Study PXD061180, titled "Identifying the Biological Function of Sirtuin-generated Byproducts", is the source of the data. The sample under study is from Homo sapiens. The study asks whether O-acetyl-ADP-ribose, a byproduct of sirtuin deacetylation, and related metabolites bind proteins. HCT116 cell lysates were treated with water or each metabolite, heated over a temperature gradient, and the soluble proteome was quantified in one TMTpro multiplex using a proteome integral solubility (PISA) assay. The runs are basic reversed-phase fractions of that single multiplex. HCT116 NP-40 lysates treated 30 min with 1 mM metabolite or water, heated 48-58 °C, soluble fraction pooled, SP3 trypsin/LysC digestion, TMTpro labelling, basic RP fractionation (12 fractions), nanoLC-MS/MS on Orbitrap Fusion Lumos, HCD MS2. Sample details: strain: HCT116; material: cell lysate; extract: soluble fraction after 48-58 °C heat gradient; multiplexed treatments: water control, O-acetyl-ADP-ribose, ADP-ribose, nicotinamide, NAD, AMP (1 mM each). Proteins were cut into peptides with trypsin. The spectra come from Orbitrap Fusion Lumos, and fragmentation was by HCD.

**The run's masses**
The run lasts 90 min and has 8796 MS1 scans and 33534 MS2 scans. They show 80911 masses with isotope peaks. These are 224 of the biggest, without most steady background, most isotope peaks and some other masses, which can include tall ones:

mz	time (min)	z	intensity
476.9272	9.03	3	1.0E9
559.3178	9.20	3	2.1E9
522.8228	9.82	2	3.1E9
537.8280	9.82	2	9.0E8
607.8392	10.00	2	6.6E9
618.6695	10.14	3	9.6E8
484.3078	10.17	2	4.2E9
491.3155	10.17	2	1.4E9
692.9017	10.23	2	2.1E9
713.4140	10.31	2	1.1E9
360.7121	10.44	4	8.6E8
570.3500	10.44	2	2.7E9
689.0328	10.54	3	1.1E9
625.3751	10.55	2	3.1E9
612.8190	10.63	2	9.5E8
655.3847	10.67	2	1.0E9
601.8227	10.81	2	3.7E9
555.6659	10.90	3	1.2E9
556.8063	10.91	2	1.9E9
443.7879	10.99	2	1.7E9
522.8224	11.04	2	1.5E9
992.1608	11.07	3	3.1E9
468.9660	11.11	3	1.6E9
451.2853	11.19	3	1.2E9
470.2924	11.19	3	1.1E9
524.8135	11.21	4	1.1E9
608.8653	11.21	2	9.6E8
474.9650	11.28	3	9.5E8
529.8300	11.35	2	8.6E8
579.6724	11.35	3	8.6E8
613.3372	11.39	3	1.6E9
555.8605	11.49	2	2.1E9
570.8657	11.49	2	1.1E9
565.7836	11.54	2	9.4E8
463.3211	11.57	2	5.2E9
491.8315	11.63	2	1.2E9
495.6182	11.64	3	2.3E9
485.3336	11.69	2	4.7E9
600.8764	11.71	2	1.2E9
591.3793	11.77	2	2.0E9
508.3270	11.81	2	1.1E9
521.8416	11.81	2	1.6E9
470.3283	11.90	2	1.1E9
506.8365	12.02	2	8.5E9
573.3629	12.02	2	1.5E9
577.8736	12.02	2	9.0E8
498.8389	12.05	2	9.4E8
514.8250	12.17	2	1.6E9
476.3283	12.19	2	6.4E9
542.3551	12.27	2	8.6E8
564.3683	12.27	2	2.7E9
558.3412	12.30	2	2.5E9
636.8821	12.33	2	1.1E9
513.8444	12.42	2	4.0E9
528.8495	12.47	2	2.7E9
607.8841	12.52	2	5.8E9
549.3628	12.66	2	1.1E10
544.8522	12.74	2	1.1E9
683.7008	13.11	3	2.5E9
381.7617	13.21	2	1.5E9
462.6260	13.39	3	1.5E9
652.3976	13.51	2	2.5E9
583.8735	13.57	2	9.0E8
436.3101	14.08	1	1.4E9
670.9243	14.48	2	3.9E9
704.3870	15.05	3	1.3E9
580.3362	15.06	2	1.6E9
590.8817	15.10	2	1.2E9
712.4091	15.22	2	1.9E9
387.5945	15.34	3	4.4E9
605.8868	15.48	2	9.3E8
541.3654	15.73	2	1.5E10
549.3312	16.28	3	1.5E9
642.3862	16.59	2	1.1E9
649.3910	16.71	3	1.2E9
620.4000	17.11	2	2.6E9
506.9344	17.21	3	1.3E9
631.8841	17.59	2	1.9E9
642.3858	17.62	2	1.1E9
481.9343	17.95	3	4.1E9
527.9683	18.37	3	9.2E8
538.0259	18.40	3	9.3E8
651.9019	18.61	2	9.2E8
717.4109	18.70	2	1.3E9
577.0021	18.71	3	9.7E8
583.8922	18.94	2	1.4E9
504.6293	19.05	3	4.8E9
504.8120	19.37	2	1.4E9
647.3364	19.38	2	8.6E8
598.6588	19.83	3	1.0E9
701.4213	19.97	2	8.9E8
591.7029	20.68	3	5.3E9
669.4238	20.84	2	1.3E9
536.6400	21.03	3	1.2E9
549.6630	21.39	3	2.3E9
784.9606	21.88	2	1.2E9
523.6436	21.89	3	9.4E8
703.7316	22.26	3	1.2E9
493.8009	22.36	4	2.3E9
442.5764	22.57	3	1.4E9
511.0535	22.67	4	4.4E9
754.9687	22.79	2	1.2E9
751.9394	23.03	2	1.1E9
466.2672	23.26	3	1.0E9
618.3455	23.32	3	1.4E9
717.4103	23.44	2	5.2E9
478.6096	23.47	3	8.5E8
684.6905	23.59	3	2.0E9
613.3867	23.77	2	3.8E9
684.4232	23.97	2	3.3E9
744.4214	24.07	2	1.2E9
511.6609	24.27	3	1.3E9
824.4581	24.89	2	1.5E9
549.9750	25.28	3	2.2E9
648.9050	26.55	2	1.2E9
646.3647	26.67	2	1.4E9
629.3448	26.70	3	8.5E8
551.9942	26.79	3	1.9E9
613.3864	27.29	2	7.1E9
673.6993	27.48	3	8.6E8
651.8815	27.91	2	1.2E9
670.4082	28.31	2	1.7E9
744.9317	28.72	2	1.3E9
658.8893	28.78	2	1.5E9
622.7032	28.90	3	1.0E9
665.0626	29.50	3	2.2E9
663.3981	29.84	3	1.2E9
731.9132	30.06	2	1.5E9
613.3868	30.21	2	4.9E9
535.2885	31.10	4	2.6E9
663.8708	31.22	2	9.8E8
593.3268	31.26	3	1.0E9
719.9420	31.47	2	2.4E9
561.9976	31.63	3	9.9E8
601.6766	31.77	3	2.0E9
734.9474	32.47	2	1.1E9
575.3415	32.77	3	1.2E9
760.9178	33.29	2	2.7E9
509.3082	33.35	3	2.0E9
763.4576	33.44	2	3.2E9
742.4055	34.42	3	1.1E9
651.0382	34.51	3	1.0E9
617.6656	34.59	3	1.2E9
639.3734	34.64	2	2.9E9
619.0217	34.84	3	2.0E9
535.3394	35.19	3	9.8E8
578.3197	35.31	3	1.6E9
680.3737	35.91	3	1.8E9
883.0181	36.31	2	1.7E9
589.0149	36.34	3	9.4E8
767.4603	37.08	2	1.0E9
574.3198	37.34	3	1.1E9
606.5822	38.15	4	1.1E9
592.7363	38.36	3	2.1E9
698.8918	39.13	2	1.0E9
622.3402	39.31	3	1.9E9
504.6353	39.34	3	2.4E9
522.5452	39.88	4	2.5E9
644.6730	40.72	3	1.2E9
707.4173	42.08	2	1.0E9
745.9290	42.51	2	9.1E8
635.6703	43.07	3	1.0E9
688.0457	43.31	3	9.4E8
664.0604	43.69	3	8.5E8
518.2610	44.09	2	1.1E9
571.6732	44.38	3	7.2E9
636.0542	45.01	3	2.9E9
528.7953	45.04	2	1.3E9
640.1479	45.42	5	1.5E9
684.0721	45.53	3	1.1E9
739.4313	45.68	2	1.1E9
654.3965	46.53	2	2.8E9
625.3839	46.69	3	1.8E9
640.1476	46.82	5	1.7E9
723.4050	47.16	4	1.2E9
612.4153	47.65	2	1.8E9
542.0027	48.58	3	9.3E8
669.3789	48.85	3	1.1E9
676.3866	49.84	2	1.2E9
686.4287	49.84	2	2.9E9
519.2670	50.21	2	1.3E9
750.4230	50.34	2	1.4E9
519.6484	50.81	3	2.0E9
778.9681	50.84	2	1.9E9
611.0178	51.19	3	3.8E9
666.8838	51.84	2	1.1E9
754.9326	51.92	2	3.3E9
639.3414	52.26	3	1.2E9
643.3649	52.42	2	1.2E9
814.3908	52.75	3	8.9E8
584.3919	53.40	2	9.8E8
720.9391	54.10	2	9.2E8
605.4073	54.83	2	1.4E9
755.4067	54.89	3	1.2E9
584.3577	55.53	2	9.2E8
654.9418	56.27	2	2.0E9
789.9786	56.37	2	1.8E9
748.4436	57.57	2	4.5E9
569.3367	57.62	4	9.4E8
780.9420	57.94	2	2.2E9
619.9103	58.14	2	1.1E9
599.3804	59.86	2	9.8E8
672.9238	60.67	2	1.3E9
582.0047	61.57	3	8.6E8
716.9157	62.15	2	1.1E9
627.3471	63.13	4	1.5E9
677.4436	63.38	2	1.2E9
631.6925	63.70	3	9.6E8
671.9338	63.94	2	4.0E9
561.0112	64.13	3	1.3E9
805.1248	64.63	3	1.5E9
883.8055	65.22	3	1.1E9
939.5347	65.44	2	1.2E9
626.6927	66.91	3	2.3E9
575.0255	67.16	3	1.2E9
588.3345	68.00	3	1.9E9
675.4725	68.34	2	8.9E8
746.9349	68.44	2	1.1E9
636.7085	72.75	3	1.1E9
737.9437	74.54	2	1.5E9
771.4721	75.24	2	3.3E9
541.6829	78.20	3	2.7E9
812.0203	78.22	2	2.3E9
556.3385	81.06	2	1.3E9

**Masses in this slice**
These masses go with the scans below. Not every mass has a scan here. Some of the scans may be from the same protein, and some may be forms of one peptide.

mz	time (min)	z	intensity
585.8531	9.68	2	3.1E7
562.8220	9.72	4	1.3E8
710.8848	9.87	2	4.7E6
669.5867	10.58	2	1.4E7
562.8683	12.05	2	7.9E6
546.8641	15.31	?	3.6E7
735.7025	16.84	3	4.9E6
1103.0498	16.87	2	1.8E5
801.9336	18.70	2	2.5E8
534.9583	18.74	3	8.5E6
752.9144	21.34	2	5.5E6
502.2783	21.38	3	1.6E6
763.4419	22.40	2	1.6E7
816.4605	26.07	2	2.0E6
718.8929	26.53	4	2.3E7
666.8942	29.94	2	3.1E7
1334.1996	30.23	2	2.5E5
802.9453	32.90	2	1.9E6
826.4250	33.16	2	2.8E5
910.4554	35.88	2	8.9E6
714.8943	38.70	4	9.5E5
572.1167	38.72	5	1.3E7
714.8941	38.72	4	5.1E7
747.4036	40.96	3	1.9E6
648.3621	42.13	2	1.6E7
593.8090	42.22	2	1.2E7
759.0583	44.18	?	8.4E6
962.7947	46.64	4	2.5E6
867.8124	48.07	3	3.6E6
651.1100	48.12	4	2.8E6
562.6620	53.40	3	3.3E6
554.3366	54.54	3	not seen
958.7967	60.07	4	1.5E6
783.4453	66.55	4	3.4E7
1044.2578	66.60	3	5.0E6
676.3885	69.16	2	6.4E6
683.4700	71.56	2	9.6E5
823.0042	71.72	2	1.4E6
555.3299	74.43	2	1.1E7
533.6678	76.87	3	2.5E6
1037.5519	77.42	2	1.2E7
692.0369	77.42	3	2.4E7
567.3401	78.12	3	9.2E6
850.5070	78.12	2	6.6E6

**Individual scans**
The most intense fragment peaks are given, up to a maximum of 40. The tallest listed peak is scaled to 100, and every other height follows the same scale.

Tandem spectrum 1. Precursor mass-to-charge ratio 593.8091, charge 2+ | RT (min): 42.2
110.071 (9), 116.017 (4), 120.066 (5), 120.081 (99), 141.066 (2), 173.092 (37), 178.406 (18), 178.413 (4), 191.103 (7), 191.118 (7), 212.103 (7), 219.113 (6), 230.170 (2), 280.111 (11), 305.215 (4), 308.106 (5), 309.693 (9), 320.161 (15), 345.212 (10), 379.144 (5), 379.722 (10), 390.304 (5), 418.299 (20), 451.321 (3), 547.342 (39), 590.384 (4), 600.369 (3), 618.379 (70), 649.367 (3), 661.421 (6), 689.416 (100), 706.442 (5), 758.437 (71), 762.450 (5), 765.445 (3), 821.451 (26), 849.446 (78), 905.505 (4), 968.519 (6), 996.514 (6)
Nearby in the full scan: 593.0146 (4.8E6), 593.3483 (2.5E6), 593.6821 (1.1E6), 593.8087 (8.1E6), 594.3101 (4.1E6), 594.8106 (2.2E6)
Peak labels: y1 at 120.07 | immonium F at 120.08 | y2-H2O at 173.09 | y2 at 191.10 | int FA-CO at 191.12 | int FA at 219.11 | int C[+57.0215]F-CO at 280.11 | cleaved tag at 305.22 | int C[+57.0215]F at 308.11 | y3-H2O at 320.16 | int AC[+57.0215]F at 379.14 | a1 at 390.30 | b1 at 418.30 | b2 at 547.34 | a3 at 590.38 | b3-H2O at 600.37 | b3 at 618.38 | a4 at 661.42 | b4 at 689.42 | a5 at 821.45 | b5 at 849.45 | a6 at 968.52 | b6 at 996.51
Interpretation: [+304.2071]-IEAAC[+57.0215]FAT (99%)
From: Isocitrate dehydrogenase [NAD] subunit alpha, mitochondrial (IDH3A, P50213)

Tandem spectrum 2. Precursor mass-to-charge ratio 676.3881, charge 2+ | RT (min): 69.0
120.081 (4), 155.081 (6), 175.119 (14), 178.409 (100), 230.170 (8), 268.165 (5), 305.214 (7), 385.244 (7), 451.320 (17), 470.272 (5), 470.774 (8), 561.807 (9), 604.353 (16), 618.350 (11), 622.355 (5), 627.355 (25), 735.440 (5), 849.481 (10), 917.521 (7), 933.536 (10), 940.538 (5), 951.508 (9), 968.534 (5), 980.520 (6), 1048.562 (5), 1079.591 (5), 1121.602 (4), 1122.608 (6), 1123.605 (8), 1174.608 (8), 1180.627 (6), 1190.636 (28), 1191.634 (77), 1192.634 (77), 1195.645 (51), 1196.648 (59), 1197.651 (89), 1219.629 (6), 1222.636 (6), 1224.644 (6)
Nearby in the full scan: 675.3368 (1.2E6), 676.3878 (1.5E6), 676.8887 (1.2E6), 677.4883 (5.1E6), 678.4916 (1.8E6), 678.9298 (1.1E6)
Peak labels: -
Interpretation: no confident match

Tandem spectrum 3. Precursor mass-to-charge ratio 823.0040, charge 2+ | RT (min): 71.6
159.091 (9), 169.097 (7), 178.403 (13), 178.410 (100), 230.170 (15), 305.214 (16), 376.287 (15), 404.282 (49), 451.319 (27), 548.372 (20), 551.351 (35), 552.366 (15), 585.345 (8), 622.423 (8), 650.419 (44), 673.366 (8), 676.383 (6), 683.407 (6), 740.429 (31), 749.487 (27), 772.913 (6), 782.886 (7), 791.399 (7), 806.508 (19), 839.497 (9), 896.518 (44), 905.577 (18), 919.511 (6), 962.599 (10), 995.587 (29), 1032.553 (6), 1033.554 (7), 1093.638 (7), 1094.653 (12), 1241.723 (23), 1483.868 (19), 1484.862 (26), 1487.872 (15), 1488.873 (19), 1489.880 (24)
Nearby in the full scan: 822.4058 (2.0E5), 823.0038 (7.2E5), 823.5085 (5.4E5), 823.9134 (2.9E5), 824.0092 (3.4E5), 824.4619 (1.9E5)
Peak labels: cleaved tag at 305.21 | a1 at 376.29 | b1 at 404.28 | y1 at 451.32 | b2 at 551.35 | y2 at 552.37 | a3 at 622.42 | b3 at 650.42 | y3 at 683.41 | y4 at 740.43 | b4 at 749.49 | b5 at 806.51 | y5 at 839.50 | y6 at 896.52 | b6 at 905.58 | b7 at 962.60 | y7 at 995.59 | b8 at 1093.64 | y8 at 1094.65 | y9 at 1241.72
Interpretation: [+304.2071]-VFVVGVGMTK[+304.2071] (99%)
From: Sterol carrier protein 2 (SCP2, P22307)

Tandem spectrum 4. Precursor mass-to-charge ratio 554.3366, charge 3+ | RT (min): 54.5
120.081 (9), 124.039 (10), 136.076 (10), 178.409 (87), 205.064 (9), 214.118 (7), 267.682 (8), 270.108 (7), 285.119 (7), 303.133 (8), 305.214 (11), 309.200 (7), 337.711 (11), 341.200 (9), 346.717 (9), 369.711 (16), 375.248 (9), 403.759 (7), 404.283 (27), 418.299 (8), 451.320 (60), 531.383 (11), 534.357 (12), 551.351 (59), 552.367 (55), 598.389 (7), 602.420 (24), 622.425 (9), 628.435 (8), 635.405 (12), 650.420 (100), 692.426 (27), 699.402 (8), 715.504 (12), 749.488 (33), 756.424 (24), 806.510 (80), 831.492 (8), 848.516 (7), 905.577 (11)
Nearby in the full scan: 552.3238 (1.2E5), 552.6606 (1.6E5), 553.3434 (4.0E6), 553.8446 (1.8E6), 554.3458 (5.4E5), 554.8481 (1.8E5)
Relative to scan 3, this peptide measures about 15.99 Da heavier. The peaks in common include scan 3's b1, b2, b3, b4, b5, b6, y1 and y2. Shifted by that mass: scan 3's y3 to 699.40, y4 to 756.42.
Peak labels: immonium F at 120.08 | int GM[+15.9949] at 205.06 | int GVG at 214.12 | y2-H2O^2 at 267.68 | cleaved tag at 305.21 | y3-H2O^2 at 341.20 | y4-H2O^2 at 369.71 | b1 at 404.28 | y1 at 451.32 | y2-H2O at 534.36 | b2 at 551.35 | y2 at 552.37 | a3 at 622.43 | y3-CH4SO at 635.41 | b3 at 650.42 | y4-CH4SO at 692.43 | y3 at 699.40 | b4 at 749.49 | y4 at 756.42 | b5 at 806.51 | y6-CH4SO at 848.52 | b6 at 905.58
Interpretation: [+304.2071]-VFVVGVGM[+15.9949]TK[+304.2071] (99%)
From: Sterol carrier protein 2 (SCP2, P22307)

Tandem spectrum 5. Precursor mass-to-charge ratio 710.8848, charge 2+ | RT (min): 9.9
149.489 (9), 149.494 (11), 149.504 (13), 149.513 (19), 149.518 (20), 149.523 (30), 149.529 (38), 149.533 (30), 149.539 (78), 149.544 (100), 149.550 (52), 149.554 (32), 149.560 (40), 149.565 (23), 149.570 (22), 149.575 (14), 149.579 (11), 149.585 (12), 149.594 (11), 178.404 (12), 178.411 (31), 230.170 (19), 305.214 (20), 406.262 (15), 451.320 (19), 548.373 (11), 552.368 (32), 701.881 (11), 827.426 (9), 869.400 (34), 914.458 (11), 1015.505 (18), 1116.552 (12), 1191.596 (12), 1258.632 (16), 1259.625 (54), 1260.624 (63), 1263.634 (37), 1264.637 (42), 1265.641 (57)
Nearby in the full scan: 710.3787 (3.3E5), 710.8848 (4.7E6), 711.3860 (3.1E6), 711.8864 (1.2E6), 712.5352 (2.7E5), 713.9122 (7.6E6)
Peak labels: cleaved tag at 305.21 | b1 at 406.26 | y1 at 451.32 | y2 at 552.37 | precursor-H2O^2 at 701.88 | y4 at 827.43 | b5 at 869.40 | y5 at 914.46 | y6 at 1015.51
Interpretation: [+304.2071]-TTSC[+57.0215]DTK[+304.2071] (90%)
From: C-type mannose receptor 2 (MRC2, Q9UBG0)

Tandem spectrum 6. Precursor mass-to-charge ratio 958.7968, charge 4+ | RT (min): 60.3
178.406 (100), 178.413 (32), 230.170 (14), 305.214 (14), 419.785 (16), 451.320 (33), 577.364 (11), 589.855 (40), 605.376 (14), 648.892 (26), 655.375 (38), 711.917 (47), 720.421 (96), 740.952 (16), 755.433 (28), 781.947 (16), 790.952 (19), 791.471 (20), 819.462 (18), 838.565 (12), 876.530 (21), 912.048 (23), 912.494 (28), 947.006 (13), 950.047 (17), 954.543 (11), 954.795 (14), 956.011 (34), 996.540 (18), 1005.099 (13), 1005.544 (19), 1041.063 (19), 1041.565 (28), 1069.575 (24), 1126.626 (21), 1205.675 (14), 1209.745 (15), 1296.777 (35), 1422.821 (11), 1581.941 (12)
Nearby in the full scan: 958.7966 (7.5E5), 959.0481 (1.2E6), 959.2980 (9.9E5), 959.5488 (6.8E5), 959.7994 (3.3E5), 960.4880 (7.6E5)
Peak labels: cleaved tag at 305.21 | b2^2 at 419.79 | y1 at 451.32 | int SGK[+304.2071] at 577.36 | b5^2 at 589.86 | y6^2 at 605.38 | y7^2 at 648.89 | b6^2 at 655.38 | b7^2 at 711.92 | y4 at 720.42 | y9^2 at 740.95 | b8^2 at 755.43 | b9-H2O^2 at 781.95 | b9^2 at 790.95 | y10^2 at 791.47 | b10^2 at 819.46 | b2 at 838.57 | y12^2 at 876.53 | y13^2 at 912.05 | b12^2 at 912.49 | b13-H2O^2 at 947.01 | precursor-NH3^4 at 954.54 | precursor-NH3^4+i at 954.80 | b13^2 at 956.01 | b14-H2O^2 at 996.54 | y15^2 at 1005.10 | b14^2 at 1005.54 | b15^2 at 1041.06 | b15^2+i at 1041.57 | b16^2 at 1069.58 | y20^2 at 1205.68 | y6 at 1209.75 | y7 at 1296.78 | b7 at 1422.82 | y10 at 1581.94
Interpretation: [+304.2071]-TK[+304.2071]PQDMISAGGESVAGITAISGK[+304.2071]PGDK[+304.2071] (99%)
From: Calpastatin (CAST, P20810)

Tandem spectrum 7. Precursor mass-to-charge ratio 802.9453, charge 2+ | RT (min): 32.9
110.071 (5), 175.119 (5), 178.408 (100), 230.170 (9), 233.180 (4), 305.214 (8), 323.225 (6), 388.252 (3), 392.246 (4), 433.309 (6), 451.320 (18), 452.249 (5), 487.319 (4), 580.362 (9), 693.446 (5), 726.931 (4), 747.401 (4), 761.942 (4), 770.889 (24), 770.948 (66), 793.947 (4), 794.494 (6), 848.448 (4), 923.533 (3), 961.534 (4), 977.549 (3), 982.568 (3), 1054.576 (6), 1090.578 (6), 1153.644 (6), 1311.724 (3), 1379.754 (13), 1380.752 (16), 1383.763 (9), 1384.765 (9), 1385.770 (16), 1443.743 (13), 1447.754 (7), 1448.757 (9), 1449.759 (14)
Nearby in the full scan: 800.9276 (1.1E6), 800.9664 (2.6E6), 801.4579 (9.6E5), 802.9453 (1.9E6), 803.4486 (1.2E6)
Peak labels: cleaved tag at 305.21 | y1-H2O at 433.31 | y1 at 451.32 | b1 at 452.25 | b2-CH4SO at 487.32 | y2 at 580.36 | y3 at 693.45 | b4-CH4SO at 747.40 | precursor-CH4SO^2 at 770.95 | precursor-H2O^2 at 793.95 | y4 at 794.49 | b5-CH4SO at 848.45 | y5 at 923.53 | b6-CH4SO at 961.53 | y6 at 1054.58 | b7-CH4SO at 1090.58 | y7 at 1153.64
Interpretation: [+304.2071]-M[+15.9949]VMETIEK[+304.2071] (90%)
From: Splicing factor 3B subunit 1 (SF3B1, O75533)

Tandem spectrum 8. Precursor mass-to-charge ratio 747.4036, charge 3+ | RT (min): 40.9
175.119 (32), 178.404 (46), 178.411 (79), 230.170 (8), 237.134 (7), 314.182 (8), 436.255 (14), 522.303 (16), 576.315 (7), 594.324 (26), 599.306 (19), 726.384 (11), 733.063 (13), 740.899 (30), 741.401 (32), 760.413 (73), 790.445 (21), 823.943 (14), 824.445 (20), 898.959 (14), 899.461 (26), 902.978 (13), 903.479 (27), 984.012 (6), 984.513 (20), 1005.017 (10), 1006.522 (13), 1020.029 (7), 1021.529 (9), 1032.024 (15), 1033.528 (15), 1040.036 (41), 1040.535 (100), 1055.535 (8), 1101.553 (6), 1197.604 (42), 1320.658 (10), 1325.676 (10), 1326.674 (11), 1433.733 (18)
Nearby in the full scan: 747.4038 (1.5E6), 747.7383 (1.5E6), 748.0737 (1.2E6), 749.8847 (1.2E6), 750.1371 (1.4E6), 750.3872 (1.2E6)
Peak labels: y1 at 175.12 | y3-NH3 at 314.18 | b1 at 436.26 | b7^2 at 522.30 | b3-H2O at 576.32 | b3 at 594.32 | y11^2 at 599.31 | b11^2 at 740.90 | precursor-H2O^3 at 741.40 | y7 at 760.41 | b5 at 790.45 | y15^2 at 823.94 | y15^2+i at 824.45 | b14^2 at 898.96 | b14^2+i at 899.46 | y17^2 at 902.98 | y17^2+i at 903.48 | b16^2 at 984.01 | y11 at 1197.60 | y13-NH3 at 1433.73
Interpretation: [+304.2071]-MGTPVPRPPQDMGQIGVR (90%)
From: Splicing factor 3B subunit 2 (SF3B2, Q13435)

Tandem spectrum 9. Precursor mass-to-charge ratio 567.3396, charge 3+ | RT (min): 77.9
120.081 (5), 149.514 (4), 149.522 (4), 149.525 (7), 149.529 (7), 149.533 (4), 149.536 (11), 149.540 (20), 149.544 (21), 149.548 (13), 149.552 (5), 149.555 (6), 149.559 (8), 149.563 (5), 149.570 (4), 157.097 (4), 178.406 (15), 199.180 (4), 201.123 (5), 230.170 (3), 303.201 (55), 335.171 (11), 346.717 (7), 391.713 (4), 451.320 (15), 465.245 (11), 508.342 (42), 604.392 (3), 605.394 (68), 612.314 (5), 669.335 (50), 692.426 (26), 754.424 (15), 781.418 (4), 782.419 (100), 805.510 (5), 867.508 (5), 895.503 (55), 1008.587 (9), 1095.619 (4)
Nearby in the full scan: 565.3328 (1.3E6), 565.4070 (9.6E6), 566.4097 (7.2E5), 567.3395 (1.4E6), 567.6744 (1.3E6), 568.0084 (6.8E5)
Peak labels: immonium F at 120.08 | int LS at 201.12 | y3^2 at 303.20 | y4^2 at 346.72 | y1 at 451.32 | b1 at 465.25 | y2 at 508.34 | y3 at 605.39 | b2 at 612.31 | b3 at 669.34 | y4 at 692.43 | a4 at 754.42 | b4 at 782.42 | y5 at 805.51 | a5 at 867.51 | b5 at 895.50 | b6 at 1008.59 | b7 at 1095.62
Interpretation: [+304.2071]-C[+57.0215]FGLLLSPGK[+304.2071] (99%)
From: Rab GTPase-activating protein 1 (RABGAP1, Q9Y3P9)

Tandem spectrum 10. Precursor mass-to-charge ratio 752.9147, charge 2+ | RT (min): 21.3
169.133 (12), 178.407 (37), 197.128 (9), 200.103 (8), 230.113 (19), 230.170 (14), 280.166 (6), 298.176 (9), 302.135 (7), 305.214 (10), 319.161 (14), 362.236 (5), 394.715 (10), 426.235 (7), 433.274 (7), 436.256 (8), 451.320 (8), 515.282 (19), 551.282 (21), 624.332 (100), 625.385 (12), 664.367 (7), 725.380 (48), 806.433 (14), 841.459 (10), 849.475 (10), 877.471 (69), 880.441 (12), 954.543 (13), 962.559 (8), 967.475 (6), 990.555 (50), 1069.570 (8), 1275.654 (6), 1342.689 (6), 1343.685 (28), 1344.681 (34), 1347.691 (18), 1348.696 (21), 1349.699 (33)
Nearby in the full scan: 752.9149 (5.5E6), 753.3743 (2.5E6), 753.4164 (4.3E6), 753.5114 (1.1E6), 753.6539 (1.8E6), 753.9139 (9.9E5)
Peak labels: cleaved tag at 305.21 | b1 at 436.26 | y1 at 451.32 | b2 at 551.28 | y3 at 625.39 | b3 at 664.37 | y5 at 841.46 | b5 at 880.44 | y6 at 954.54 | b6 at 967.48 | y7 at 1069.57
Interpretation: [+304.2071]-MDLSESSK[+304.2071] (90%)
From: Glutamine and serine-rich protein 1 (QSER1, Q2KHR3)

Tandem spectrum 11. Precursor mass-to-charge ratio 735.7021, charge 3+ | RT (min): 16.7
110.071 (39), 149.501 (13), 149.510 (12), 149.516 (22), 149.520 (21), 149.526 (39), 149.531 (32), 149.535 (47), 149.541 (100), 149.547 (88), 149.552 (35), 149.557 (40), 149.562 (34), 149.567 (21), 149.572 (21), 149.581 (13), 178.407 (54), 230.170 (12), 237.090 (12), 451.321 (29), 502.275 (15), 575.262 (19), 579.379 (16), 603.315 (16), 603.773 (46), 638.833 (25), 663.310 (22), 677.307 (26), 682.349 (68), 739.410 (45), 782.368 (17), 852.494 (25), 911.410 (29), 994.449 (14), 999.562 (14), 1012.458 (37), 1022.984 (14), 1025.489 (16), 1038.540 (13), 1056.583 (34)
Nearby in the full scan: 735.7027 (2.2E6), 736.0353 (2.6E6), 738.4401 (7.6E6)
Peak labels: immonium H at 110.07 | y1 at 451.32 | b7^2 at 575.26 | y2 at 579.38 | b8^2 at 603.77 | b9^2 at 677.31 | y3 at 739.41 | b4 at 782.37 | y4 at 852.49 | b5 at 911.41 | b6-H2O at 994.45 | y5 at 999.56 | b6 at 1012.46 | y6 at 1056.58
Interpretation: [+304.2071]-SC[+57.0215]TEETHGFIC[+57.0215]QK[+304.2071] (99%)
From: C-type mannose receptor 2 (MRC2, Q9UBG0)

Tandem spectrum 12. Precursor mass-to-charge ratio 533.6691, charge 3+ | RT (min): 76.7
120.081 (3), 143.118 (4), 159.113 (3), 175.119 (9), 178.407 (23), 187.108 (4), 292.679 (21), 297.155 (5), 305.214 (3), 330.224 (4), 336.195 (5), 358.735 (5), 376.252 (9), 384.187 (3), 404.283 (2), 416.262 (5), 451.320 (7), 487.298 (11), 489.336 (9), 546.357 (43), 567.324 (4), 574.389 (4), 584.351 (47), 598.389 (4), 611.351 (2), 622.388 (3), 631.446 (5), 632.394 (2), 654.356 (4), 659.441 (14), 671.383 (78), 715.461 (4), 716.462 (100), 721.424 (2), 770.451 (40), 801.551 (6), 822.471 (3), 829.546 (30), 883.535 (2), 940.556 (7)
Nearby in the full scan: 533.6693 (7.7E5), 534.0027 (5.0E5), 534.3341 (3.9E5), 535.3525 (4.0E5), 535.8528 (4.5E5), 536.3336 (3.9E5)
Peak labels: int VS-CO at 159.11 | y1 at 175.12 | int VS at 187.11 | y5^2 at 292.68 | int PAQ at 297.16 | cleaved tag at 305.21 | y6^2 at 336.20 | b1 at 376.25 | int SPAQ at 384.19 | y3 at 416.26 | y4 at 487.30 | b2 at 489.34 | b3 at 546.36 | y5-NH3 at 567.32 | y5 at 584.35 | a4 at 631.45 | y6-NH3 at 654.36 | b4 at 659.44 | y6 at 671.38 | b5 at 716.46 | y7 at 770.45 | a6 at 801.55 | b6 at 829.55 | y8 at 883.54 | y9 at 940.56
Interpretation: [+304.2071]-ALGLGLVSPAQLR (99%)
From: ATP synthase mitochondrial F1 complex assembly factor 1 (ATPAF1, Q5TC12)

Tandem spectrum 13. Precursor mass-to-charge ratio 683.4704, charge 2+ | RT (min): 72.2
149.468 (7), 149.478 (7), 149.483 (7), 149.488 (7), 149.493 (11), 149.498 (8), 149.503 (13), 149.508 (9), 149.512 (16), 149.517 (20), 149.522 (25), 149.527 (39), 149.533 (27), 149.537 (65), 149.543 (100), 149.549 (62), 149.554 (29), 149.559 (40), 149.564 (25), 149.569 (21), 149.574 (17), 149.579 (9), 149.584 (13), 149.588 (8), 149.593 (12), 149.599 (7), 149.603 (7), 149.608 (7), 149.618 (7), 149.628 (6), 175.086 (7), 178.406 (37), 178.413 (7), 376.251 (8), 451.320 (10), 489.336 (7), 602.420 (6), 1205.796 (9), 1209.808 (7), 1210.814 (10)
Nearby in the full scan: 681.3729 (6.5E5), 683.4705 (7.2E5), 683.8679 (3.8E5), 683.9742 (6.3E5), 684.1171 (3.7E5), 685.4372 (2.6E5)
Peak labels: b1 at 376.25 | y1 at 451.32 | b2 at 489.34 | b3 at 602.42
Interpretation: [+304.2071]-AILTLVK[+304.2071] (55%); or [+304.2071]-ALLISLK[+304.2071] (35%)
From: Thioredoxin domain-containing protein 16 (TXNDC16, Q9P2K2), if the peptide is right

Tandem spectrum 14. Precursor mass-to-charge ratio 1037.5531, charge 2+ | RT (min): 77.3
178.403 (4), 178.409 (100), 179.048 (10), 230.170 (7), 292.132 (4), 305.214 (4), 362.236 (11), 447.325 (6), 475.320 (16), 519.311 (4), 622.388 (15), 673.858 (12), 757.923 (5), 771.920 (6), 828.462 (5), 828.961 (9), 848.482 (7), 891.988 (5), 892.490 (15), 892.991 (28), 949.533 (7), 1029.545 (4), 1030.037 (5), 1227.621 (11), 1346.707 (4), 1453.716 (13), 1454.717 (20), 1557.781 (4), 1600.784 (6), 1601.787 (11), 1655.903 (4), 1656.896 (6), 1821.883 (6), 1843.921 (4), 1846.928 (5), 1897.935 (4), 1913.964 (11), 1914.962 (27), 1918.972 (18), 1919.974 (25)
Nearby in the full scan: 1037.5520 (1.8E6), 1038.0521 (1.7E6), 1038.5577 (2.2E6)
Peak labels: y1 at 179.05 | y2 at 292.13 | cleaved tag at 305.21 | b1 at 362.24 | a2 at 447.33 | b2 at 475.32 | b3 at 622.39 | b5 at 848.48 | b13^2 at 891.99
Interpretation: [+304.2071]-GIFPEPERDPVIQIC[+57.0215] (85%); or another sequence or form (15%)
From: DNA polymerase delta catalytic subunit (POLD1, P28340)

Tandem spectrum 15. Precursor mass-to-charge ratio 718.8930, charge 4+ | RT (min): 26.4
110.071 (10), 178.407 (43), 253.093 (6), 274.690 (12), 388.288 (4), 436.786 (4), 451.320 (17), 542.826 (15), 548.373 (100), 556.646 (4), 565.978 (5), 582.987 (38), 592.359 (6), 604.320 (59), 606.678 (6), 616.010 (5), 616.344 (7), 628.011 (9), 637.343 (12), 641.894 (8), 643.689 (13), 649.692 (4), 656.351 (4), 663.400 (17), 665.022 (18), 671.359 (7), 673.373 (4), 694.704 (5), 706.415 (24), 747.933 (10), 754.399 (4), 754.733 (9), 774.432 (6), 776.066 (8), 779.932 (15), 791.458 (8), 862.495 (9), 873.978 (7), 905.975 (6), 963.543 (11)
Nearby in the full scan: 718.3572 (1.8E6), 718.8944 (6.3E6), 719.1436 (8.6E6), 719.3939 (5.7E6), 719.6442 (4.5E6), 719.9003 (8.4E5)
Peak labels: immonium H at 110.07 | int HD at 253.09 | y2^2 at 274.69 | b5^2 at 436.79 | y1 at 451.32 | b7^2 at 542.83 | y2 at 548.37 | b12^3 at 565.98 | b8^2 at 592.36 | b13^3 at 604.32 | b14^3 at 637.34 | b9^2 at 641.89 | y3 at 663.40 | b16^3 at 694.70 | b10^2 at 706.42 | y4-NH3 at 774.43 | b11^2 at 779.93 | y4 at 791.46 | y5 at 862.50 | b13^2 at 905.98 | y6 at 963.54
Interpretation: [+304.2071]-QLVARPDVVEM[+15.9949]HDVTAQDPK[+304.2071] (99%)
From: Splicing factor 3B subunit 2 (SF3B2, Q13435)

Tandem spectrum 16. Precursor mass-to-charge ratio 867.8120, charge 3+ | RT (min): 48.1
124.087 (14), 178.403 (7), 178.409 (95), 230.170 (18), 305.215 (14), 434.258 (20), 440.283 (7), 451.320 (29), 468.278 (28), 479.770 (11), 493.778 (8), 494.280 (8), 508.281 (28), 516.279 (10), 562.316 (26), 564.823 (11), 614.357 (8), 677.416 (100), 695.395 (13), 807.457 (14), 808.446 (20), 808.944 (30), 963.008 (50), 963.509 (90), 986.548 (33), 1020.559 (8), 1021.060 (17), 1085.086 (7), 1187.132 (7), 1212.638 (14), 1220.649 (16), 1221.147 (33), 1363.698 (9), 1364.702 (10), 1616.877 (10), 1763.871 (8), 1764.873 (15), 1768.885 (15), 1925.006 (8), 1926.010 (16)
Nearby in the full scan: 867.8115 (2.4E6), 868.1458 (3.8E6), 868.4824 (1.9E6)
Peak labels: cleaved tag at 305.22 | b1 at 434.26 | y1 at 451.32 | y6^2 at 493.78 | y6^2+i at 494.28 | b2 at 562.32 | y3 at 677.42 | b9^2 at 695.40 | b11^2 at 808.45 | b11^2+i at 808.94 | b14^2 at 963.01 | b14^2+i at 963.51 | y6 at 986.55 | y15^2 at 1020.56 | y15^2+i at 1021.06 | y8 at 1212.64 | b14 at 1925.01 | b14+i at 1926.01
Interpretation: [+304.2071]-EQPFSQVLRPEPPDPEK[+304.2071] (90%)
From: Protein FAM53C (FAM53C, Q9NYF3)

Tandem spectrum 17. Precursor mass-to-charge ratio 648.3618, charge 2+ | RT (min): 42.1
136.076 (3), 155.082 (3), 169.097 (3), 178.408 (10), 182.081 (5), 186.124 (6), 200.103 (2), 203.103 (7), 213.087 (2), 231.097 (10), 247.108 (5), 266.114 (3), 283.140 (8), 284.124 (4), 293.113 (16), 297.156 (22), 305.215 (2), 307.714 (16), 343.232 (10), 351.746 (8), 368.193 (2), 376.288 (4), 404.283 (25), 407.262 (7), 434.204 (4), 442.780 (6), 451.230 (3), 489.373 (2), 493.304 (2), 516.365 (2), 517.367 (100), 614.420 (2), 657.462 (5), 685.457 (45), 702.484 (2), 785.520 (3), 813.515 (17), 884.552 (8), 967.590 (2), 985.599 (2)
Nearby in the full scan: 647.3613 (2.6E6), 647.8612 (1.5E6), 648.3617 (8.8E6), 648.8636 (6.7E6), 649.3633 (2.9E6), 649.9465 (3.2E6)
Peak labels: immonium Y at 136.08 | int PA at 169.10 | y1 at 182.08 | int AQ at 200.10 | int TE-CO at 203.10 | int TE-H2O at 213.09 | int TE at 231.10 | y2-H2O at 293.11 | int PAQ at 297.16 | cleaved tag at 305.22 | int PAQA at 368.19 | a1 at 376.29 | b1 at 404.28 | a2 at 489.37 | b2 at 517.37 | b3 at 614.42 | a4 at 657.46 | b4 at 685.46 | a5 at 785.52 | b5 at 813.52 | b6 at 884.55 | b7-H2O at 967.59 | b7 at 985.60
Interpretation: [+304.2071]-VLPAQATEY (99%)
From: Staphylococcal nuclease domain-containing protein 1 (SND1, Q7KZF4)

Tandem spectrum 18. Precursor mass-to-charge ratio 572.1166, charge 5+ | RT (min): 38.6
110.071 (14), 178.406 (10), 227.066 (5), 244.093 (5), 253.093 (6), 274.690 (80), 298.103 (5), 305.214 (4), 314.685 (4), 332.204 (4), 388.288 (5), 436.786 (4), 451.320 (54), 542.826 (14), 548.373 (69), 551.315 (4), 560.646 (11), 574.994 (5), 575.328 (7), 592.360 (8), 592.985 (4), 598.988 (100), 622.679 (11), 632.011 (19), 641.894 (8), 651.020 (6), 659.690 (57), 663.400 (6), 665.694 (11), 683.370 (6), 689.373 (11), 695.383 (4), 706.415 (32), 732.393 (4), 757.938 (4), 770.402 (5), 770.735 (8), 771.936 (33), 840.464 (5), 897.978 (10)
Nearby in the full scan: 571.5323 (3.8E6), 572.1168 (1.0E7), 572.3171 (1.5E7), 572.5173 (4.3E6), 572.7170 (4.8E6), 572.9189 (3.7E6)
Compared with scan 15, the neutral mass is about 16.00 Da lighter. The peaks in common include that scan's b7^2, b8^2, b9^2, b10^2, y1, y2, y2^2 and y3. Shifted by that mass, divided by the ion's charge: that scan's b11^2 to 771.94, b12^3 to 560.65, b13^2 to 897.98, b13^3 to 598.99, b14^3 to 632.01.
Peak labels: immonium H at 110.07 | int QD at 244.09 | int HD at 253.09 | y2^2 at 274.69 | cleaved tag at 305.21 | y3^2 at 332.20 | b5^2 at 436.79 | y1 at 451.32 | b7^2 at 542.83 | y2 at 548.37 | b12^3 at 560.65 | b8^2 at 592.36 | b13^3 at 598.99 | b14^3 at 632.01 | b9^2 at 641.89 | y3 at 663.40 | b15^3 at 665.69 | b16^3 at 689.37 | b10^2 at 706.42 | b18^3 at 770.40 | b18^3+i at 770.74 | b11^2 at 771.94 | b12^2 at 840.46 | b13^2 at 897.98
Interpretation: [+304.2071]-QLVARPDVVEMHDVTAQDPK[+304.2071] (99%)
From: Splicing factor 3B subunit 2 (SF3B2, Q13435)

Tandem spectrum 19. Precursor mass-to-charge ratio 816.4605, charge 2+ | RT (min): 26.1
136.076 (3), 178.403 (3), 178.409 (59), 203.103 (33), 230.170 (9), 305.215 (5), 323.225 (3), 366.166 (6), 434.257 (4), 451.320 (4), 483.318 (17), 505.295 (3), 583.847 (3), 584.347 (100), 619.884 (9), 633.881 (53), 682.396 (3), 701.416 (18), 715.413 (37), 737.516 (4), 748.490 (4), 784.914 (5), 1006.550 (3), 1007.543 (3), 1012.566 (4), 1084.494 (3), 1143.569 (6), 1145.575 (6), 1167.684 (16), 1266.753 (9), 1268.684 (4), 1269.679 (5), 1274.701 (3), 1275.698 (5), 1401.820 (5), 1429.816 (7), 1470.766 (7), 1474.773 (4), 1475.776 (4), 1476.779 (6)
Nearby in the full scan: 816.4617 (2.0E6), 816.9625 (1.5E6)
Peak labels: immonium Y at 136.08 | y2 at 203.10 | cleaved tag at 305.22 | y3 at 366.17 | b5^2 at 584.35 | b6^2 at 633.88 | b7^2 at 715.41 | b1 at 737.52 | b5 at 1167.68 | b6 at 1266.75 | a7 at 1401.82 | b7 at 1429.82
Interpretation: [+304.2071]-K[+304.2071]LDSDVYPS (95%)
From: Glutamine and serine-rich protein 1 (QSER1, Q2KHR3)

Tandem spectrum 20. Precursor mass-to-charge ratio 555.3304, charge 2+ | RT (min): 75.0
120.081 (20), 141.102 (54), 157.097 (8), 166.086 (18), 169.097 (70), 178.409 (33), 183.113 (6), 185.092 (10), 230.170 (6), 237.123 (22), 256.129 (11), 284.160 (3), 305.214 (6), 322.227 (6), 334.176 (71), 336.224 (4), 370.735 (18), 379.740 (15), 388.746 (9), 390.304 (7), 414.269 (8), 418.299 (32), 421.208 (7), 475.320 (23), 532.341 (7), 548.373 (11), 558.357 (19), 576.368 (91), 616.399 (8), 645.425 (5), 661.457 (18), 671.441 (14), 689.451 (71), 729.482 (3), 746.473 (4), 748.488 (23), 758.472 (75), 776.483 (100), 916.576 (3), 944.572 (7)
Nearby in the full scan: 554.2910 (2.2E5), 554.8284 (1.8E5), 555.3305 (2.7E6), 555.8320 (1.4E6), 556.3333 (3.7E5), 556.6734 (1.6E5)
Peak labels: immonium F at 120.08 | int PA-CO at 141.10 | int SP-CO at 157.10 | y1 at 166.09 | int PA at 169.10 | int SP at 185.09 | y2 at 237.12 | int SPA at 256.13 | cleaved tag at 305.21 | y3 at 334.18 | a1 at 390.30 | b1 at 418.30 | y4 at 421.21 | b2 at 475.32 | a3 at 548.37 | b3-H2O at 558.36 | b3 at 576.37 | a4 at 661.46 | b4-H2O at 671.44 | b4 at 689.45 | a5 at 748.49 | b5-H2O at 758.47 | b5 at 776.48 | a7 at 916.58 | b7 at 944.57
Interpretation: [+304.2071]-LGTLSPAF (99%)
From: Staphylococcal nuclease domain-containing protein 1 (SND1, Q7KZF4)

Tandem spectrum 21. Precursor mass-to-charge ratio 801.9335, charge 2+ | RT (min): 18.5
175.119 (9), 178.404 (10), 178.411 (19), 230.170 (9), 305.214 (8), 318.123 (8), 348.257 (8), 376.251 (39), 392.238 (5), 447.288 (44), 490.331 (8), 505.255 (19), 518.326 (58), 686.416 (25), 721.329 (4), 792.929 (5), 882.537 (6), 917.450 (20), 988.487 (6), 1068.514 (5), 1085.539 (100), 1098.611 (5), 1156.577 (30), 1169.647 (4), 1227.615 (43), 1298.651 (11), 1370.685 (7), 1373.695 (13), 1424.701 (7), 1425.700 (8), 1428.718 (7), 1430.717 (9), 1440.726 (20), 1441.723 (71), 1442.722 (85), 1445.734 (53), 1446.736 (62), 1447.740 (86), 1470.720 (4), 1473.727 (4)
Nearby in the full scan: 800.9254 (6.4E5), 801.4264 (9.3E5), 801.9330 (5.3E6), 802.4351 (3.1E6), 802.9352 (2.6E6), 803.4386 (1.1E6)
Peak labels: y1 at 175.12 | cleaved tag at 305.21 | y2-NH3 at 318.12 | a1 at 348.26 | b1 at 376.25 | b2 at 447.29 | a3 at 490.33 | y4 at 505.26 | b3 at 518.33 | b5 at 686.42 | y6 at 721.33 | precursor-H2O^2 at 792.93 | b7 at 882.54 | y8 at 917.45 | y9 at 988.49 | y10-NH3 at 1068.51 | y10 at 1085.54 | b9 at 1098.61 | y11 at 1156.58 | b10 at 1169.65 | y12 at 1227.62
Interpretation: [+304.2071]-AAAPAPVSEAVC[+57.0215]R (99%)
From: Calpastatin (CAST, P20810)

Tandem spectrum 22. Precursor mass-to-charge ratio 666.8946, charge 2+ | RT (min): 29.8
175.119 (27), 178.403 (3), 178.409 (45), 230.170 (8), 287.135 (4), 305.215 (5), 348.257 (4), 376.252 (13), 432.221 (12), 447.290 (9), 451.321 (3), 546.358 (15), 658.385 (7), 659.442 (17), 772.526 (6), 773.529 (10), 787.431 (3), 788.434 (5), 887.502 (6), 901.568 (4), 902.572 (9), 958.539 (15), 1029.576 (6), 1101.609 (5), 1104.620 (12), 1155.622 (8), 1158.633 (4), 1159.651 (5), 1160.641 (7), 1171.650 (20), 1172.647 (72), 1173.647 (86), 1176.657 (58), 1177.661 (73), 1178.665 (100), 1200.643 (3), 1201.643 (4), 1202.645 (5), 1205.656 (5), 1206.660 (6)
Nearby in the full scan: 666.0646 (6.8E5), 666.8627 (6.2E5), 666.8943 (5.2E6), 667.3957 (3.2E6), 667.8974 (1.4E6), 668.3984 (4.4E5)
Peak labels: y1 at 175.12 | y2-NH3 at 287.14 | cleaved tag at 305.22 | a1 at 348.26 | b1 at 376.25 | y3 at 432.22 | b2 at 447.29 | b3 at 546.36 | precursor-NH3^2 at 658.39 | b4 at 659.44 | b5 at 772.53 | y6 at 787.43 | b6 at 901.57
Interpretation: [+304.2071]-AAVLLEQER (99%)
From: Splicing factor 3B subunit 2 (SF3B2, Q13435)

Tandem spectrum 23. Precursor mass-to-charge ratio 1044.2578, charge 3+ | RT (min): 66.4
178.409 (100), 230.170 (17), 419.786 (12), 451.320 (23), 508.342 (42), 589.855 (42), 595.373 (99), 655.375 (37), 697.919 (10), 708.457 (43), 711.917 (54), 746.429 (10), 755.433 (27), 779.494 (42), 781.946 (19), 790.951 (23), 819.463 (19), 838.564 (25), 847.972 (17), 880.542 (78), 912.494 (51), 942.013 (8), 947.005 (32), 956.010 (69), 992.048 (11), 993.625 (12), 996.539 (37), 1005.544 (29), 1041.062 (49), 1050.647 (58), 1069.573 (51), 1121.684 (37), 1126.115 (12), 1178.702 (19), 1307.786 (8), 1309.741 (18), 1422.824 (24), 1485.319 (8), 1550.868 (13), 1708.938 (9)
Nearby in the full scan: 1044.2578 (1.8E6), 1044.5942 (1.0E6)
Compared with scan 6, this peptide measures about 701.41 Da lighter. Recurring here: scan 6's b9^2, b10^2, b12^2, b13^2, b14^2, b15^2, b16^2 and y1. Shifted by that mass: scan 6's y6 to 508.34 (y2 here), y7 to 595.37 (y3 here), y10 to 880.54 (y6 here).
Peak labels: b2^2 at 419.79 | y1 at 451.32 | y2 at 508.34 | b5^2 at 589.86 | y3 at 595.37 | b6^2 at 655.38 | y4 at 708.46 | b7^2 at 711.92 | b8-H2O^2 at 746.43 | b8^2 at 755.43 | y5 at 779.49 | b9-H2O^2 at 781.95 | b9^2 at 790.95 | b10^2 at 819.46 | b2 at 838.56 | b11^2 at 847.97 | y6 at 880.54 | b12^2 at 912.49 | b13-H2O^2 at 947.01 | b13^2 at 956.01 | y7 at 993.63 | b14-H2O^2 at 996.54 | b14^2 at 1005.54 | b15^2 at 1041.06 | y8 at 1050.65 | b16^2 at 1069.57 | y9 at 1121.68 | b17^2 at 1126.12 | b5 at 1178.70 | y11 at 1307.79 | b6 at 1309.74 | b7 at 1422.82 | y14 at 1550.87 | y16 at 1708.94
Interpretation: [+304.2071]-TK[+304.2071]PQDMISAGGESVAGITAISGK[+304.2071] (99%)
From: Calpastatin (CAST, P20810)

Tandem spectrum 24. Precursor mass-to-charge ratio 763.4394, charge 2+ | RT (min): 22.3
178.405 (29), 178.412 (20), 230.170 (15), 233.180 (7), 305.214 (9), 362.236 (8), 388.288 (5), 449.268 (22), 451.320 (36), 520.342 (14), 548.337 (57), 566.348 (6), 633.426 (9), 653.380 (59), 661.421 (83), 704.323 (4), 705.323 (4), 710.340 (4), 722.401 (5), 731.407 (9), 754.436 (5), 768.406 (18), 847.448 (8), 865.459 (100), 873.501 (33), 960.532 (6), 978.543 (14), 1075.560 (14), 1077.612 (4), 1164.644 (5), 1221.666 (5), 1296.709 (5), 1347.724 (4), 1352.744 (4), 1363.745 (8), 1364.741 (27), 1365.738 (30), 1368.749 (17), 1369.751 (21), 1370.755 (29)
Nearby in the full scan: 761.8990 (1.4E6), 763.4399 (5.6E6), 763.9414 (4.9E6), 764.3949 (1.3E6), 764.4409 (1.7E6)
Peak labels: cleaved tag at 305.21 | b1 at 362.24 | b2 at 449.27 | y1 at 451.32 | a3 at 520.34 | b3 at 548.34 | y2 at 566.35 | a4 at 633.43 | y3 at 653.38 | b4 at 661.42 | precursor-H2O^2 at 754.44 | y4 at 768.41 | y5-H2O at 847.45 | y5 at 865.46 | b6 at 873.50 | b7 at 960.53 | y6 at 978.54 | b8 at 1075.56 | y7 at 1077.61 | y8 at 1164.64
Interpretation: [+304.2071]-GSVLPN[+0.9840]SDK[+304.2071] (99%)
From: Sterol carrier protein 2 (SCP2, P22307)

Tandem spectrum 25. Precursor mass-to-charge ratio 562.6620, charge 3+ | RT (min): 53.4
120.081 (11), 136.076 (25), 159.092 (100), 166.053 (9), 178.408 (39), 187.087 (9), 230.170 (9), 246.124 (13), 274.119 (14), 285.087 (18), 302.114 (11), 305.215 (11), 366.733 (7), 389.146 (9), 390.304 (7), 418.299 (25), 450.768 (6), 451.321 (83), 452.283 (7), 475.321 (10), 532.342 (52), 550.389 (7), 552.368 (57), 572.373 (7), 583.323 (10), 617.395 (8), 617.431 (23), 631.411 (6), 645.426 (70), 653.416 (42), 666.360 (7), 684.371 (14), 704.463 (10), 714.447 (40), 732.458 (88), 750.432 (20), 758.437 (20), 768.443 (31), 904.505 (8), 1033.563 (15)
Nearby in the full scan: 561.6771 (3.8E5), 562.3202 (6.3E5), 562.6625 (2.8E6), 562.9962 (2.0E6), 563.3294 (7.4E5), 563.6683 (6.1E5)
Peak labels: immonium W at 159.09 | int SW-CO at 246.12 | int SW at 274.12 | int WD at 302.11 | cleaved tag at 305.22 | int SWD at 389.15 | a1 at 390.30 | b1 at 418.30 | y1 at 451.32 | b2 at 475.32 | b3 at 532.34 | y2 at 552.37 | a4 at 617.43 | b4 at 645.43 | y3 at 653.42 | a5 at 704.46 | b5-H2O at 714.45 | b5 at 732.46 | y4-H2O at 750.43 | y4 at 768.44 | b7 at 1033.56
Interpretation: [+304.2071]-IGGLSWDTTK[+304.2071] (99%)
From: Heterogeneous nuclear ribonucleoprotein D0 (HNRNPD, Q14103)

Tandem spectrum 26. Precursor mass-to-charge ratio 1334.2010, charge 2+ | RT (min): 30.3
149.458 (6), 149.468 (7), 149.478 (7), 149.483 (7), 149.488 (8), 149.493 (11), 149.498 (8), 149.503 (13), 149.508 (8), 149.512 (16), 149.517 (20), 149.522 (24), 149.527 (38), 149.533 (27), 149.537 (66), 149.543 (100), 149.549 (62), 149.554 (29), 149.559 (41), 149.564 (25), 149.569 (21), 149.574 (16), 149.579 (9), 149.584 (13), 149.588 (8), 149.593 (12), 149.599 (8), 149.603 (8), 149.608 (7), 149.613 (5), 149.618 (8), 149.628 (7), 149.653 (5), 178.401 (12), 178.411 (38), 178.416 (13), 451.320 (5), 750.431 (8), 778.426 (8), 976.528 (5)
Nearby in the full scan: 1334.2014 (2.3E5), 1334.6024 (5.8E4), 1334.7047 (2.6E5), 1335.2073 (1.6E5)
Peak labels: y1 at 451.32 | y4 at 750.43 | b5 at 778.43 | b7 at 976.53
Interpretation: [+304.2071]-PSSTTPTPLVSETGGNSPSDK[+304.2071] (60%); or another sequence or form (40%)
From: Glutamine and serine-rich protein 1 (QSER1, Q2KHR3), if the peptide is right

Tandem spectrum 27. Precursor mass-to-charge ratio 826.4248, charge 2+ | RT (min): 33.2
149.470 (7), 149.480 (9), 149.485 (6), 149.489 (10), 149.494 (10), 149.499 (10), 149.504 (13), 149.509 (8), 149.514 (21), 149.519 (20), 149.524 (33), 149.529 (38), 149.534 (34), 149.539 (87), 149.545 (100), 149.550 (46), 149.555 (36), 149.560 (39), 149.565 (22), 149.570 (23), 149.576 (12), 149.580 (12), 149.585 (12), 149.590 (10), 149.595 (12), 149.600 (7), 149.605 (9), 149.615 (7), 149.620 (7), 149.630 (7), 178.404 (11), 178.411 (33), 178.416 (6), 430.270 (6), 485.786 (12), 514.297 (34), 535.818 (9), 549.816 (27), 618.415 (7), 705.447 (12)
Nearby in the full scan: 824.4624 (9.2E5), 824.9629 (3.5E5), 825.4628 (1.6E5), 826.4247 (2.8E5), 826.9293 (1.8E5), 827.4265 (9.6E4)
Peak labels: b6^2 at 485.79 | b7^2 at 514.30 | b8^2 at 549.82 | b3 at 618.42 | b4 at 705.45
Interpretation: [+304.2071]-TVLSHQGAVC[+57.0215]EF (55%); or another sequence or form (45%)
From: DNA polymerase delta catalytic subunit (POLD1, P28340), if the peptide is right

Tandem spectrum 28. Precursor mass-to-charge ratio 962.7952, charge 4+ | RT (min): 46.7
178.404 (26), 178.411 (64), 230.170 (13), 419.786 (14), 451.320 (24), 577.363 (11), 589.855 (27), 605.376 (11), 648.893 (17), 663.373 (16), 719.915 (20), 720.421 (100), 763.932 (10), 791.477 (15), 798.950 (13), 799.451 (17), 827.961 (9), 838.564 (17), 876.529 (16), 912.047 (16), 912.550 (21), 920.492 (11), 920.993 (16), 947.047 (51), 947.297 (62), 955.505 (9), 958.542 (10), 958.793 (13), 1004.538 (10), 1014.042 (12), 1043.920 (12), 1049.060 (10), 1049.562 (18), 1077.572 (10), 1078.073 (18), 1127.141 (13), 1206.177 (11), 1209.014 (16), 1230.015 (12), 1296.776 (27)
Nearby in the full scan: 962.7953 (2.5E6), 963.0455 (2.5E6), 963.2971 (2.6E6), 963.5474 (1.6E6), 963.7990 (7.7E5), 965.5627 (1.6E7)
Compared with scan 6, this peptide measures about 15.99 Da heavier. The peaks in common include that scan's y1, y4, y6^2, y7, y7^2, y10^2, y12^2 and y13^2. Shifted by that mass, divided by the ion's charge: that scan's b6^2 to 663.37, b7^2 to 719.92, b9^2 to 798.95, b12^2 to 920.49, b15^2 to 1049.06.
Peak labels: b2^2 at 419.79 | y1 at 451.32 | int SGK[+304.2071] at 577.36 | b5^2 at 589.86 | y6^2 at 605.38 | y7^2 at 648.89 | b6^2 at 663.37 | b7^2 at 719.92 | y4 at 720.42 | y10^2 at 791.48 | b9^2 at 798.95 | b9^2+i at 799.45 | b2 at 838.56 | y12^2 at 876.53 | y13^2 at 912.05 | y13^2+i at 912.55 | b12^2 at 920.49 | b12^2+i at 920.99 | precursor-NH3^4 at 958.54 | precursor-NH3^4+i at 958.79 | b14-H2O^2 at 1004.54 | b15^2 at 1049.06 | b15^2+i at 1049.56 | b16^2 at 1077.57 | b16^2+i at 1078.07 | y7 at 1296.78
Interpretation: [+304.2071]-TK[+304.2071]PQDM[+15.9949]ISAGGESVAGITAISGK[+304.2071]PGDK[+304.2071] (99%)
From: Calpastatin (CAST, P20810)

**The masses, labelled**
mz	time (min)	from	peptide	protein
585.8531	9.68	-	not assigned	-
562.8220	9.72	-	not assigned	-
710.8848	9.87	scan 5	[+304.2071]-TTSC[+57.0215]DTK[+304.2071]	MRC2
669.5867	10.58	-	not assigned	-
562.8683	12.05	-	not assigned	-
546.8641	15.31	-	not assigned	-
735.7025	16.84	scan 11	[+304.2071]-SC[+57.0215]TEETHGFIC[+57.0215]QK[+304.2071]	MRC2
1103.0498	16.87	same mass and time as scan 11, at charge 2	[+304.2071]-SC[+57.0215]TEETHGFIC[+57.0215]QK[+304.2071]	MRC2
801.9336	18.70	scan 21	[+304.2071]-AAAPAPVSEAVC[+57.0215]R	CAST
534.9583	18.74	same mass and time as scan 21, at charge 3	[+304.2071]-AAAPAPVSEAVC[+57.0215]R	CAST
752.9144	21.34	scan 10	[+304.2071]-MDLSESSK[+304.2071]	QSER1
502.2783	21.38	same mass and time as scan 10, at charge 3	[+304.2071]-MDLSESSK[+304.2071]	QSER1
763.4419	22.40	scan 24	[+304.2071]-GSVLPN[+0.9840]SDK[+304.2071]	SCP2
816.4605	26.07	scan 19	[+304.2071]-K[+304.2071]LDSDVYPS	QSER1
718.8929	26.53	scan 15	[+304.2071]-QLVARPDVVEM[+15.9949]HDVTAQDPK[+304.2071]	SF3B2
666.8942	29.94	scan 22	[+304.2071]-AAVLLEQER	SF3B2
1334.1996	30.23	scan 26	[+304.2071]-PSSTTPTPLVSETGGNSPSDK[+304.2071] (uncertain)	QSER1, if the peptide is right
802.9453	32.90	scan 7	[+304.2071]-M[+15.9949]VMETIEK[+304.2071]	SF3B1
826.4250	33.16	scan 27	[+304.2071]-TVLSHQGAVC[+57.0215]EF (uncertain)	POLD1, if the peptide is right
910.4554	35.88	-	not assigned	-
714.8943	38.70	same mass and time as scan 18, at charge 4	[+304.2071]-QLVARPDVVEMHDVTAQDPK[+304.2071]	SF3B2
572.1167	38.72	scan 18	[+304.2071]-QLVARPDVVEMHDVTAQDPK[+304.2071]	SF3B2
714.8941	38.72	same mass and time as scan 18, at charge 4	[+304.2071]-QLVARPDVVEMHDVTAQDPK[+304.2071]	SF3B2
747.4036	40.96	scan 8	[+304.2071]-MGTPVPRPPQDMGQIGVR	SF3B2
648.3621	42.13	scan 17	[+304.2071]-VLPAQATEY	SND1
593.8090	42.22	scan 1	[+304.2071]-IEAAC[+57.0215]FAT	IDH3A
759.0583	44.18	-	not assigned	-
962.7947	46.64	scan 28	[+304.2071]-TK[+304.2071]PQDM[+15.9949]ISAGGESVAGITAISGK[+304.2071]PGDK[+304.2071]	CAST
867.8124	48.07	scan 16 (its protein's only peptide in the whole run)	[+304.2071]-EQPFSQVLRPEPPDPEK[+304.2071]	FAM53C (rests on one peptide)
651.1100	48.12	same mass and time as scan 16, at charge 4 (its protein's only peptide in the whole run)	[+304.2071]-EQPFSQVLRPEPPDPEK[+304.2071]	FAM53C (rests on one peptide)
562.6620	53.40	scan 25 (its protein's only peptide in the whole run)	[+304.2071]-IGGLSWDTTK[+304.2071]	HNRNPD (rests on one peptide)
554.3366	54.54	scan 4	[+304.2071]-VFVVGVGM[+15.9949]TK[+304.2071]	SCP2
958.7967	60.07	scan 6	[+304.2071]-TK[+304.2071]PQDMISAGGESVAGITAISGK[+304.2071]PGDK[+304.2071]	CAST
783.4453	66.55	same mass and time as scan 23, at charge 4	[+304.2071]-TK[+304.2071]PQDMISAGGESVAGITAISGK[+304.2071]	CAST
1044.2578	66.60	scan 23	[+304.2071]-TK[+304.2071]PQDMISAGGESVAGITAISGK[+304.2071]	CAST
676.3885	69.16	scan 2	not assigned	-
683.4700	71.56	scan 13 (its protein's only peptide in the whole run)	[+304.2071]-AILTLVK[+304.2071] (uncertain)	TXNDC16, if the peptide is right (rests on one peptide)
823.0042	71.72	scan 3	[+304.2071]-VFVVGVGMTK[+304.2071]	SCP2
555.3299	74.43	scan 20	[+304.2071]-LGTLSPAF	SND1
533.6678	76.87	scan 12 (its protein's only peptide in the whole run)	[+304.2071]-ALGLGLVSPAQLR	ATPAF1 (rests on one peptide)
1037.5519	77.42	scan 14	[+304.2071]-GIFPEPERDPVIQIC[+57.0215]	POLD1
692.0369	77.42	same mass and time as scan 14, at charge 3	[+304.2071]-GIFPEPERDPVIQIC[+57.0215]	POLD1
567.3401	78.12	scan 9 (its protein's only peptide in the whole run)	[+304.2071]-C[+57.0215]FGLLLSPGK[+304.2071]	RABGAP1 (rests on one peptide)
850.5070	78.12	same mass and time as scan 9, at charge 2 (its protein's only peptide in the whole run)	[+304.2071]-C[+57.0215]FGLLLSPGK[+304.2071]	RABGAP1 (rests on one peptide)

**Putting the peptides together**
- Scans 3, 4 and 24: 2 peptides of Sterol carrier protein 2 (SCP2, P22307). These scans cover residues 14-23 and 483-491 of its 547 residues.
- Scans 5 and 11: 2 peptides of C-type mannose receptor 2 (MRC2, Q9UBG0). These scans cover residues 1097-1109 and 1231-1237 of its 1479 residues.
- Scans 6, 21, 23 and 28: 3 peptides of Calpastatin (CAST, P20810). These scans cover residues 101-127 and 397-409 of its 708 residues.
- Scans 8, 15, 18 and 22: 3 peptides of Splicing factor 3B subunit 2 (SF3B2, Q13435). These scans cover residues 184-192, 199-216 and 467-486 of its 895 residues.
- Scans 10 and 19: 2 peptides of Glutamine and serine-rich protein 1 (QSER1, Q2KHR3). These scans cover residues 549-557 and 796-803 of its 1735 residues. Scan 26 may belong here too.
- Scans 17 and 20: 2 peptides of Staphylococcal nuclease domain-containing protein 1 (SND1, Q7KZF4). These scans cover residues 777-784 and 788-796 of its 910 residues.